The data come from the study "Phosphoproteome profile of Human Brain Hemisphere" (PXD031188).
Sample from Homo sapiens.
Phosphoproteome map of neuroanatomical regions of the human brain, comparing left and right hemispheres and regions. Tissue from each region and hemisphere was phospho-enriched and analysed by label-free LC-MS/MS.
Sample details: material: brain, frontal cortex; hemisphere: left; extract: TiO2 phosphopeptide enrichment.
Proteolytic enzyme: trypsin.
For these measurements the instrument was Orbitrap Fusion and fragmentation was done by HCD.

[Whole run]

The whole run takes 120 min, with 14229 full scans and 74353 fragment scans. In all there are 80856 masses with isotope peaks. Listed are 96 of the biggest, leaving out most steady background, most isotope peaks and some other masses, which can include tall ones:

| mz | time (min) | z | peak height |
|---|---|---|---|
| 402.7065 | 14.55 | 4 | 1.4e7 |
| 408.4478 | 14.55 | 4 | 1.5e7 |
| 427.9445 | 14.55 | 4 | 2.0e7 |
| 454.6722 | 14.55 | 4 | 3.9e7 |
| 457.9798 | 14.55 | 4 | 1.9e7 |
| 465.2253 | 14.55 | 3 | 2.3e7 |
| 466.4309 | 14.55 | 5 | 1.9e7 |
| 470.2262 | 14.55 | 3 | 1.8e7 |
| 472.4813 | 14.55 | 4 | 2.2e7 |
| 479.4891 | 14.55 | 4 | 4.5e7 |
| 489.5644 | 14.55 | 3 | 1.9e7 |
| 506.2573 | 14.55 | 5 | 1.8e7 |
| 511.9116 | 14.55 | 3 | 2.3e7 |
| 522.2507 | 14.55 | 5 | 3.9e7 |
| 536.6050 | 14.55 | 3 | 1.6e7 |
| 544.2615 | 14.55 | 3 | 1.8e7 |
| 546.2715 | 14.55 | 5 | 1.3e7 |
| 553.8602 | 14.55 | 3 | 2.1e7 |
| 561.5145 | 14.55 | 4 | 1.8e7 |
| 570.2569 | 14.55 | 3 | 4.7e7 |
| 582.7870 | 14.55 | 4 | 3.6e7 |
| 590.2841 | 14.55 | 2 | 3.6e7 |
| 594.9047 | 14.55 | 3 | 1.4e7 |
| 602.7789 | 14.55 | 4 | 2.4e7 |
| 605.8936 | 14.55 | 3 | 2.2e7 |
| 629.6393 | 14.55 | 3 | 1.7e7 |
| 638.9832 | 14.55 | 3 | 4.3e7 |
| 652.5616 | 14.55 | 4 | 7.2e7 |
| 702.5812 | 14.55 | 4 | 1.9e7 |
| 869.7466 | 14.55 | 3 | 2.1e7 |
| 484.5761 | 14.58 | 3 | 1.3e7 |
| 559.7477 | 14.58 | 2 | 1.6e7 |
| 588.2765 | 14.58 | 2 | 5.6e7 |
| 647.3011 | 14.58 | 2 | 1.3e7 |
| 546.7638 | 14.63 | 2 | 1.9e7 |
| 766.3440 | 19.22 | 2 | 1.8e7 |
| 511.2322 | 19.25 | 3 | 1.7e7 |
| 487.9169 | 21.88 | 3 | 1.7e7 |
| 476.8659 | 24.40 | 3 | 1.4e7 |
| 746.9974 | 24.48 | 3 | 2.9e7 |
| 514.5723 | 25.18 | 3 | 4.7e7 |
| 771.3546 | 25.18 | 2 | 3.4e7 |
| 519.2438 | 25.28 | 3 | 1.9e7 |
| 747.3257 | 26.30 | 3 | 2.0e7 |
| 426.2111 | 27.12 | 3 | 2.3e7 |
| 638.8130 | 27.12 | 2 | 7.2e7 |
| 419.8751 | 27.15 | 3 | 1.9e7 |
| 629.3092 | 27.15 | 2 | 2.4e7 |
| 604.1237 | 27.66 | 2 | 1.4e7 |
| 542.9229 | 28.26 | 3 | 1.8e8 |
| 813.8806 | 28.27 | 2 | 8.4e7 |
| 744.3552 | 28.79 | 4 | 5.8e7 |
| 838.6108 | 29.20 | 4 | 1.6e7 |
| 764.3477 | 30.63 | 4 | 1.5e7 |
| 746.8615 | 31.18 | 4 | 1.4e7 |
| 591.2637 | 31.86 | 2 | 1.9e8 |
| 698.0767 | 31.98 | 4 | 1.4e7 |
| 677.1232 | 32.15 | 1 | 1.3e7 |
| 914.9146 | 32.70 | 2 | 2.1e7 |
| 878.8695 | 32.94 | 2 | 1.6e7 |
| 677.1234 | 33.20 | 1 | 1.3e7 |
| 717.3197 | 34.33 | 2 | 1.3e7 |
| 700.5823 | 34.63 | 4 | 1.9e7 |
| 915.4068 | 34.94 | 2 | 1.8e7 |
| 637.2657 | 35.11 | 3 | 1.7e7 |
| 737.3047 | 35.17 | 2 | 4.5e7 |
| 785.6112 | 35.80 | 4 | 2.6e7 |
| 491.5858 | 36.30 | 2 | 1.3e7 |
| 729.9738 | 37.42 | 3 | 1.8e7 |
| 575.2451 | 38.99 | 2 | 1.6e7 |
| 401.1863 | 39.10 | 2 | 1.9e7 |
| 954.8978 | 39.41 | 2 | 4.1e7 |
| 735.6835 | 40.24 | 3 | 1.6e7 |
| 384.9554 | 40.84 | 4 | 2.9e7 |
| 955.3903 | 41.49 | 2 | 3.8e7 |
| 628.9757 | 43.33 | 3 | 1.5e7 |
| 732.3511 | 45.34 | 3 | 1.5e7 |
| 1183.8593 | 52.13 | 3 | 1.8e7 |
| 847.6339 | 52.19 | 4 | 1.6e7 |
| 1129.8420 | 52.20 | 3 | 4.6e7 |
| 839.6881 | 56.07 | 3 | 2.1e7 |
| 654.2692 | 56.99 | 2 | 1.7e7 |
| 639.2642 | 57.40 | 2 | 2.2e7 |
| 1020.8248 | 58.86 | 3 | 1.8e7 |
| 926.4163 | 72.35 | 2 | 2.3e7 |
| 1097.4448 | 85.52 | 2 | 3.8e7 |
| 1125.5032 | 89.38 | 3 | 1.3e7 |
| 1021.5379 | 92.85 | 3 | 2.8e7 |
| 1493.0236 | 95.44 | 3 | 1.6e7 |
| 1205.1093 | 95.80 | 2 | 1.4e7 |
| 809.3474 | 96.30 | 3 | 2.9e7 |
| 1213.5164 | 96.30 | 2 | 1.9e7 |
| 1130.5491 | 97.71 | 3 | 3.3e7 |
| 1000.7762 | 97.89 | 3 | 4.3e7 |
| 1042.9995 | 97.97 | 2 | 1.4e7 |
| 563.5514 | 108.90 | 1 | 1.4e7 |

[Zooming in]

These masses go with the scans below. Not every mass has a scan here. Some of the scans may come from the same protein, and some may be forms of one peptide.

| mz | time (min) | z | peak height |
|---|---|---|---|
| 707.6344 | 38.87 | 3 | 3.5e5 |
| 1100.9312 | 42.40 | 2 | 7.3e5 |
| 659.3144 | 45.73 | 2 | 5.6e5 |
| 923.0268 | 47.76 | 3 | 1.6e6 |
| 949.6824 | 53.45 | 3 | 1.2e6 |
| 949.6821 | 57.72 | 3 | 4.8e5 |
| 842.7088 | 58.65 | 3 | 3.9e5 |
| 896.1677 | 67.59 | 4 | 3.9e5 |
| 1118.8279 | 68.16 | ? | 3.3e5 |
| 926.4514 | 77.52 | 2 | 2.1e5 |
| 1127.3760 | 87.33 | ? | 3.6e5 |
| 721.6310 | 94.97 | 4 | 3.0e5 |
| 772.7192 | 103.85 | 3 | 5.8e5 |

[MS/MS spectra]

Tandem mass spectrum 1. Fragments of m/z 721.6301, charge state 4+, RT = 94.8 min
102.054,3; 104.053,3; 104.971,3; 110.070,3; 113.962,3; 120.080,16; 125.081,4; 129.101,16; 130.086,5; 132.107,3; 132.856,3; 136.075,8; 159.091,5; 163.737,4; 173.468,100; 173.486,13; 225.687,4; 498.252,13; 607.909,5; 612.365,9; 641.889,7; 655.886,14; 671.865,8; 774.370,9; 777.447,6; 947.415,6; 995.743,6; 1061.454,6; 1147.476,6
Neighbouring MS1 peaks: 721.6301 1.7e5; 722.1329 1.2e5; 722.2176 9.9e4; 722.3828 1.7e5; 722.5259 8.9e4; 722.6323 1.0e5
Plausible peptides:
  KQEIIKVTEQLIEAISNGDFESYTK - low
Protein: Calcium/calmodulin-dependent protein kinase type II subunit alpha (CAMK2A, Q9UQM7), if the peptide is right
Interpreted peaks:
102.054,immonium E
120.080,b2-H2O++
129.101,y1-H2O+
130.086,y1-NH3+
136.075,immonium Y
498.252,y4+
612.365,b5+
655.886,b11++
774.370,y6+
1147.476,y10+

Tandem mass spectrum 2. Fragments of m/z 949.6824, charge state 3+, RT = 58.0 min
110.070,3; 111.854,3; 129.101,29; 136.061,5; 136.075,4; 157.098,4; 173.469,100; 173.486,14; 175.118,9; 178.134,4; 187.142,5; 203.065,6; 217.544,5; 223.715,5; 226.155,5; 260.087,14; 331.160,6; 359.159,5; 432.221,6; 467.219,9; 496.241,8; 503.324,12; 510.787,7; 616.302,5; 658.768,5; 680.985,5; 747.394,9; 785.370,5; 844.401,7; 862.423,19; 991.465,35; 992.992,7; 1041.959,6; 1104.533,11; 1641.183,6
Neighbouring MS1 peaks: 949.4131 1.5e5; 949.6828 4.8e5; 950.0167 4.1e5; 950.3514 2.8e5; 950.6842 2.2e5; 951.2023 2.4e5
Plausible peptides:
  SDGVKES(+79.97)S(+79.97)ES(+79.97)TNT(+79.97)TIEDEDTKVR - very low
  SDGVKES(+79.97)S(+79.97)ES(+79.97)T(+79.97)NTTIEDEDTKVR - very low
  SDGVKES(+79.97)S(+79.97)EST(+79.97)NT(+79.97)TIEDEDTKVR - very low
  SDGVKESS(+79.97)ES(+79.97)T(+79.97)NT(+79.97)TIEDEDTKVR - very low
The site of the modification is ambiguous.
Protein: Calcium/calmodulin-dependent protein kinase type II subunit alpha (CAMK2A, Q9UQM7), if the peptide is right
Interpreted peaks under the best match:
175.118,y1+
203.065,b2+
260.087,b3+
331.160,a4+
359.159,b4+
496.241,y8++
503.324,y4+
616.302,b6+
747.394,y6+
844.401,y7-H2O+
862.423,y7+
991.465,y8+
1104.533,y9+

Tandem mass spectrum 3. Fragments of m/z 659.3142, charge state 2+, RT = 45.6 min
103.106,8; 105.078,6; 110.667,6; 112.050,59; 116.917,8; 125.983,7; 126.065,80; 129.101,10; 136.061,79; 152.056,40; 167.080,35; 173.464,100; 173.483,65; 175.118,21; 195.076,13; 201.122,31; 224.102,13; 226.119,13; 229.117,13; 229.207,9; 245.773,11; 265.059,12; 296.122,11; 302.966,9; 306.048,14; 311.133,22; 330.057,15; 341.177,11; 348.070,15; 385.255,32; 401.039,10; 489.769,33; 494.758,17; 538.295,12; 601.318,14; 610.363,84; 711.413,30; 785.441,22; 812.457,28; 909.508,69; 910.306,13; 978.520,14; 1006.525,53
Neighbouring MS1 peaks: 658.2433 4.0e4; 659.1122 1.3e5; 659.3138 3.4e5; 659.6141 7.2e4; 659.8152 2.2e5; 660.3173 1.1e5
Plausible peptides:
  SGPS(+79.97)PTTPQPLR - very high
Protein: Centrosomal protein of 170 kDa protein B (CEP170B, Q9Y4F5)
Interpreted peaks:
175.118,y1+
224.102,b3-H2O+
311.133,b4-H3PO4+
385.255,y3+
489.769,y9-H3PO4++
538.295,y10-H3PO4++
610.363,y5+
711.413,y6+
812.457,y7+
909.508,y8+

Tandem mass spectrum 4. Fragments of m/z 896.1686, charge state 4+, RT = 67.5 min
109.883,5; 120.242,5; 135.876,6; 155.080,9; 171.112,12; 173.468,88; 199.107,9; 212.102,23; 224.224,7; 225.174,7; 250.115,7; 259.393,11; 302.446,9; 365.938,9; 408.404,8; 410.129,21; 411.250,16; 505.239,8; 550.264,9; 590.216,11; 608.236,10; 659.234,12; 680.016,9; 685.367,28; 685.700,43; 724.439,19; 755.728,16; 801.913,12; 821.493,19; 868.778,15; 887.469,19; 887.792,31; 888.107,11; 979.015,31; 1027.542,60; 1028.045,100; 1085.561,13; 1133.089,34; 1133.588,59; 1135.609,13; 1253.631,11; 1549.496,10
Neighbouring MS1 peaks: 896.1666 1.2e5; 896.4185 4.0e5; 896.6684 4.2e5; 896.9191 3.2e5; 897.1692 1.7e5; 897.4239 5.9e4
Plausible peptides:
  (-17.03)-QNS(+79.97)DPTSEGPGPSPNPPAWVRPDNEAPPKVPQR - low
  (-17.03)-QNSDPTS(+79.97)EGPGPSPNPPAWVRPDNEAPPKVPQR - very low
  (-17.03)-QNSDPTSEGPGPS(+79.97)PNPPAWVRPDNEAPPKVPQR - very low
  (-17.03)-QNSDPT(+79.97)SEGPGPSPNPPAWVRPDNEAPPKVPQR - very low
The site of the modification is ambiguous.
Protein: Misshapen-like kinase 1 (MINK1, Q8N4C8)
Interpreted peaks under the best match:
212.102,internal-GPG
410.129,b4-H3PO4+
411.250,y7++
685.367,y18+++
685.700,y18+++ isotope
724.439,y6+
755.728,y20+++
821.493,y7+
979.015,y17++
1027.542,y18++
1028.045,y18++ isotope
1133.089,y20++
1133.588,y20++ isotope
1135.609,y10+
1253.631,y23++

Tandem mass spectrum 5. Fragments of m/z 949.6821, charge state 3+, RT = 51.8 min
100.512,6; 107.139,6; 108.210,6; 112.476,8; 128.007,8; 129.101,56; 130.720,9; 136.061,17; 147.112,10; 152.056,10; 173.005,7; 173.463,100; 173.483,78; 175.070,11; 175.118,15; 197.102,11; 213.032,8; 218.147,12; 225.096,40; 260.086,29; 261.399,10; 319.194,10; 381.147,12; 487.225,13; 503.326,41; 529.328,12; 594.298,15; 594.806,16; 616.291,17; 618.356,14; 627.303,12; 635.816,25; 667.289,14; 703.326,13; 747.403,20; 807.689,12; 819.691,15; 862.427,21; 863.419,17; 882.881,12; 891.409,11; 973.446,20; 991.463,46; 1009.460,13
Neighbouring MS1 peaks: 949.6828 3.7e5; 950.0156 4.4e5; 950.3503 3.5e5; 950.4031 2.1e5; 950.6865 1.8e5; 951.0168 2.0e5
Plausible peptides:
  SDGVKESS(+79.97)ES(+79.97)T(+79.97)NTT(+79.97)IEDEDTKVR - very low
  SDGVKESS(+79.97)ES(+79.97)TNT(+79.97)T(+79.97)IEDEDTKVR - very low
  SDGVKESSES(+79.97)T(+79.97)NT(+79.97)T(+79.97)IEDEDTKVR - very low
  SDGVKESS(+79.97)EST(+79.97)NT(+79.97)T(+79.97)IEDEDTKVR - very low
The site of the modification is ambiguous.
Protein: Calcium/calmodulin-dependent protein kinase type II subunit alpha (CAMK2A, Q9UQM7), if the peptide is right
Interpreted peaks under the best match:
175.070,a2+
175.118,y1+
260.086,b3+
487.225,y8-H2O++
503.326,y4+
594.298,y10-H3PO4++
616.291,b6+
618.356,y5+
703.326,b7+
747.403,y6+
862.427,y7+
973.446,y8-H2O+
991.463,y8+

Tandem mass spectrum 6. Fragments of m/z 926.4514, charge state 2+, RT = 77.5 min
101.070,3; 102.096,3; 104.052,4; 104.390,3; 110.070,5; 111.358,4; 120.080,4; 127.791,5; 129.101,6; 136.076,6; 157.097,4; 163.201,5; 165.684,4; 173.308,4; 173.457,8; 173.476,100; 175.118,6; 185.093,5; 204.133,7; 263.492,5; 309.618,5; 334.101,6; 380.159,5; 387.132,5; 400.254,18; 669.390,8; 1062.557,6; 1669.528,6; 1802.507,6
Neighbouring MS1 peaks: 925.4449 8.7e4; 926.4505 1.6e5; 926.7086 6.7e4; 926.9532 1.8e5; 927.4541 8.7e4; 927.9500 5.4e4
Plausible peptides:
  MDSAVQASLS(+79.97)LPATPVGK - moderate
  MDSAVQAS(+79.97)LSLPATPVGK - very low
The site of the modification is ambiguous.
Protein: Nuclear distribution protein nudE-like 1 (NDEL1, Q9GZM8)
Interpreted peaks under the best match:
101.070,immonium Q
104.052,immonium M
129.101,y1-H2O+
204.133,y2+
334.101,b3+
387.132,b4-H2O+
400.254,y4+
669.390,y7+
1062.557,y10+

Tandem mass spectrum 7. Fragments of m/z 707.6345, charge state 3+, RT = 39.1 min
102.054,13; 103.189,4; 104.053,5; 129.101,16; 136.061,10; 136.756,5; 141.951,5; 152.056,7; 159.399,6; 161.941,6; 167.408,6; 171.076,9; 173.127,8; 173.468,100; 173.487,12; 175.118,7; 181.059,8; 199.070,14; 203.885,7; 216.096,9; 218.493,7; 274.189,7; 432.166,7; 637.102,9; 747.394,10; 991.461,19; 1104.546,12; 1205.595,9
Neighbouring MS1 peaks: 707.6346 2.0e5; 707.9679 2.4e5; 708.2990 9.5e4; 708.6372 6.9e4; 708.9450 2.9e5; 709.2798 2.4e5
Plausible peptides:
  ES(+79.97)SESTNTTIEDEDTKVR - very low
  ESSES(+79.97)TNTTIEDEDTKVR - very low
  ESS(+79.97)ESTNTTIEDEDTKVR - very low
  ESSEST(+79.97)NTTIEDEDTKVR - very low
The site of the modification is ambiguous.
Protein: Calcium/calmodulin-dependent protein kinase type II subunit alpha (CAMK2A, Q9UQM7)
Interpreted peaks under the best match:
102.054,a1+
175.118,y1+
199.070,b2-H3PO4+
274.189,y2+
432.166,internal-ESTN
747.394,y6+
991.461,y8+
1104.546,y9+
1205.595,y10+

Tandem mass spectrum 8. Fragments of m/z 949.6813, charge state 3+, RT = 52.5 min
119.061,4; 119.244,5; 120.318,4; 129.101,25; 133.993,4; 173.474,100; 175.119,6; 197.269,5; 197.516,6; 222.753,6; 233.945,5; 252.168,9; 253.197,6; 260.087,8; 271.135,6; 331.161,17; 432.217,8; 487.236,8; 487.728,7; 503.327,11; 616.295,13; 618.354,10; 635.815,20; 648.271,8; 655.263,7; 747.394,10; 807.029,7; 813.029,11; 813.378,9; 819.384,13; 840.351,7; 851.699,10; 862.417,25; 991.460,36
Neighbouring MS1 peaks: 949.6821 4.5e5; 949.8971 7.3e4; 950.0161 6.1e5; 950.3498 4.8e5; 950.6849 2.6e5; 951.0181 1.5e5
Plausible peptides:
  SDGVKES(+79.97)S(+79.97)ES(+79.97)TNT(+79.97)TIEDEDTKVR - very low
  SDGVKES(+79.97)S(+79.97)ES(+79.97)T(+79.97)NTTIEDEDTKVR - very low
  SDGVKESS(+79.97)ES(+79.97)T(+79.97)NT(+79.97)TIEDEDTKVR - very low
  SDGVKES(+79.97)SES(+79.97)T(+79.97)NT(+79.97)TIEDEDTKVR - very low
The site of the modification is ambiguous.
Protein: Calcium/calmodulin-dependent protein kinase type II subunit alpha (CAMK2A, Q9UQM7), if the peptide is right
Interpreted peaks under the best match:
175.119,y1+
252.168,y4++
260.087,b3+
487.236,y8-H2O++
487.728,y8-NH3++
503.327,y4+
616.295,b6+
618.354,y5+
747.394,y6+
862.417,y7+
991.460,y8+

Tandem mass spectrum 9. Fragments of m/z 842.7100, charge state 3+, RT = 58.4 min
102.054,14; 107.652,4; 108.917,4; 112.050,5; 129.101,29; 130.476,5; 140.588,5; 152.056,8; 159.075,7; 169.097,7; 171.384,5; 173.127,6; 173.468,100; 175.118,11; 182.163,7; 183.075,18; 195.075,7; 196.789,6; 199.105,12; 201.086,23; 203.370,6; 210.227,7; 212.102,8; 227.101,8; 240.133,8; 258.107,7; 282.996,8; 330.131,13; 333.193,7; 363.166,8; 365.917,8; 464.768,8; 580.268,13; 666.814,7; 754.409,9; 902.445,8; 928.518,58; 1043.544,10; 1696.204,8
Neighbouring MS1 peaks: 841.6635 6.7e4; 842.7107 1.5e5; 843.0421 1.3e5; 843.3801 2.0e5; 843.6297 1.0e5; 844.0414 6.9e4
Plausible peptides:
  AQKEMS(+79.97)PS(+79.97)PPAAQDPGGTALVSAR - low
Protein: Centrosomal protein of 170 kDa protein B (CEP170B, Q9Y4F5), if the peptide is right
Interpreted peaks:
102.054,immonium E
175.118,y1+
183.075,b2-NH3+
212.102,internal-PGG
240.133,internal-PAA
333.193,y3+
464.768,y10++
754.409,y16++
928.518,y10+
1043.544,y11+

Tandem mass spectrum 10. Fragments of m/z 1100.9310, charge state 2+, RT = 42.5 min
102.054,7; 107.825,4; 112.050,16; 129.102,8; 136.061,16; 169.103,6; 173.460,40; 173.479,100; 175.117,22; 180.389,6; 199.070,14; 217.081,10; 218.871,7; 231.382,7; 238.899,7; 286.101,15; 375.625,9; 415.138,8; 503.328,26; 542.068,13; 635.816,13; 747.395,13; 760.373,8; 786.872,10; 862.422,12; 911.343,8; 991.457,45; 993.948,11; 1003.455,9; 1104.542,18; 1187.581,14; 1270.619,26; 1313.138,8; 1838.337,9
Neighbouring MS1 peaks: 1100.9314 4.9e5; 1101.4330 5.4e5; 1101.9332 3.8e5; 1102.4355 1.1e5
Plausible peptides:
  ESSES(+79.97)TNTT(+79.97)IEDEDTKVR - very low
  ESS(+79.97)ESTNTT(+79.97)IEDEDTKVR - very low
  ESSEST(+79.97)NTT(+79.97)IEDEDTKVR - very low
  ESS(+79.97)ES(+79.97)TNTTIEDEDTKVR - very low
The site of the modification is ambiguous.
Protein: Calcium/calmodulin-dependent protein kinase type II subunit alpha (CAMK2A, Q9UQM7), if the peptide is right
Interpreted peaks under the best match:
102.054,a1+
175.117,y1+
199.070,b2-H2O+
217.081,b2+
286.101,b3-H2O+
415.138,b4-H2O+
503.328,y4+
747.395,y6+
862.422,y7+
991.457,y8+
1104.542,y9+
1187.581,y10-H3PO4+

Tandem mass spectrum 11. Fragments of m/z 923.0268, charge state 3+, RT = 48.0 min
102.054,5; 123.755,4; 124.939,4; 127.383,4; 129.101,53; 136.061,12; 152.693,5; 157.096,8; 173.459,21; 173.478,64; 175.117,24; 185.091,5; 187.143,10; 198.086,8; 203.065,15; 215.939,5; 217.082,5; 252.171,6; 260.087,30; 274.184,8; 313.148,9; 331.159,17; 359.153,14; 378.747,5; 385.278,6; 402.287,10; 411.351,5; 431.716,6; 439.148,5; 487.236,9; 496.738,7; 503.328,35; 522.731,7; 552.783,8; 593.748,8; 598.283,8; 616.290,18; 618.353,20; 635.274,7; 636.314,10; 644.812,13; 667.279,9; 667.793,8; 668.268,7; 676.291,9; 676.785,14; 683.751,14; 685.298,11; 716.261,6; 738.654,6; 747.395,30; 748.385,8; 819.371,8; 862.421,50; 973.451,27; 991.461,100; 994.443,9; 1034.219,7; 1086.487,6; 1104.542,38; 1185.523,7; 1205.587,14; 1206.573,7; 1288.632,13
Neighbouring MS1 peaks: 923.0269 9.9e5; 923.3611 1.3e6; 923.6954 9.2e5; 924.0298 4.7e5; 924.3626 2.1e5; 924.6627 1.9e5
Plausible peptides:
  SDGVKESS(+79.97)ES(+79.97)TNT(+79.97)TIEDEDTKVR - very low
  SDGVKES(+79.97)SES(+79.97)TNT(+79.97)TIEDEDTKVR - very low
  SDGVKES(+79.97)S(+79.97)ESTNT(+79.97)TIEDEDTKVR - very low
  SDGVKESSES(+79.97)T(+79.97)NT(+79.97)TIEDEDTKVR - very low
The site of the modification is ambiguous.
Protein: Calcium/calmodulin-dependent protein kinase type II subunit alpha (CAMK2A, Q9UQM7), if the peptide is right
Interpreted peaks under the best match:
102.054,immonium E
129.101,internal-GV-CO
157.096,internal-GV
175.117,y1+
203.065,b2+
217.082,internal-ES
252.171,y4++
260.087,b3+
274.184,y2+
331.159,a4+
359.153,b4+
431.716,y7++
487.236,y8-H2O++
503.328,y4+
552.783,y9++
598.283,b6-H2O+
616.290,b6+
618.353,y5+
644.812,y11-H3PO4++
685.298,y11-NH3++
747.395,y6+
862.421,y7+
973.451,y8-H2O+
991.461,y8+
1104.542,y9+
1205.587,y10+
1288.632,y11-H3PO4+

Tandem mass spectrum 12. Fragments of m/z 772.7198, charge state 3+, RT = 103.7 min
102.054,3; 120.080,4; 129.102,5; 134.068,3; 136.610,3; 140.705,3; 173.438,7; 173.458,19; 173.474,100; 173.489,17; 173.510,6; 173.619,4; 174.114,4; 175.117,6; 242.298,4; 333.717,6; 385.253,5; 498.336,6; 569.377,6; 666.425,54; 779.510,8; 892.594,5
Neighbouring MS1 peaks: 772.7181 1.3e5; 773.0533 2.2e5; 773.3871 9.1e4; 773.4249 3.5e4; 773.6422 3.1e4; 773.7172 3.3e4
Plausible peptides:
  VAAQS(+79.97)PPS(+79.97)PASAEALLPALPLR - low
  VAAQS(+79.97)PPSPAS(+79.97)AEALLPALPLR - very low
  VAAQSPPS(+79.97)PAS(+79.97)AEALLPALPLR - very low
The site of the modification is ambiguous.
Protein: Centrosomal protein of 170 kDa protein B (CEP170B, Q9Y4F5)
Interpreted peaks under the best match:
102.054,immonium E
175.117,y1+
333.717,y6++
385.253,y3+
498.336,y4+
569.377,y5+
666.425,y6+
779.510,y7+
892.594,y8+

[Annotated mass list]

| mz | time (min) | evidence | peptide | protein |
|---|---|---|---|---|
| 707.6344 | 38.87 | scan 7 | ES(+79.97)SESTNTTIEDEDTKVR (site uncertain) | CAMK2A |
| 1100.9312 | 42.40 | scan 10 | ESSES(+79.97)TNTT(+79.97)IEDEDTKVR (only a guess) | CAMK2A, if the peptide is right |
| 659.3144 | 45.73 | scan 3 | SGPS(+79.97)PTTPQPLR | CEP170B |
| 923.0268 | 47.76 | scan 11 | SDGVKESS(+79.97)ES(+79.97)TNT(+79.97)TIEDEDTKVR (only a guess) | CAMK2A, if the peptide is right |
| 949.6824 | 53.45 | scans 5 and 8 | SDGVKESS(+79.97)ES(+79.97)T(+79.97)NTT(+79.97)IEDEDTKVR (only a guess) | CAMK2A, if the peptide is right |
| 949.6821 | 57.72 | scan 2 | SDGVKES(+79.97)S(+79.97)ES(+79.97)TNT(+79.97)TIEDEDTKVR (only a guess) | CAMK2A, if the peptide is right |
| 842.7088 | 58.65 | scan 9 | AQKEMS(+79.97)PS(+79.97)PPAAQDPGGTALVSAR (uncertain) | CEP170B, if the peptide is right |
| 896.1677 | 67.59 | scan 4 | (-17.03)-QNS(+79.97)DPTSEGPGPSPNPPAWVRPDNEAPPKVPQR (site uncertain) | MINK1 |
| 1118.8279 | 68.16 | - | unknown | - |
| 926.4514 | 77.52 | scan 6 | MDSAVQASLS(+79.97)LPATPVGK (site uncertain) | NDEL1 |
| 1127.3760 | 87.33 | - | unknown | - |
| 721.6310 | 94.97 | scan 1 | KQEIIKVTEQLIEAISNGDFESYTK (uncertain) | CAMK2A, if the peptide is right |
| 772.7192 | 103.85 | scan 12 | VAAQS(+79.97)PPS(+79.97)PASAEALLPALPLR (site uncertain) | CEP170B |

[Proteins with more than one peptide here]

- Scans 3 and 12: 2 peptides of Centrosomal protein of 170 kDa protein B (CEP170B, Q9Y4F5). These scans cover residues 969-980 and 1541-1562 of its 1589 residues. Scan 9 may belong here too.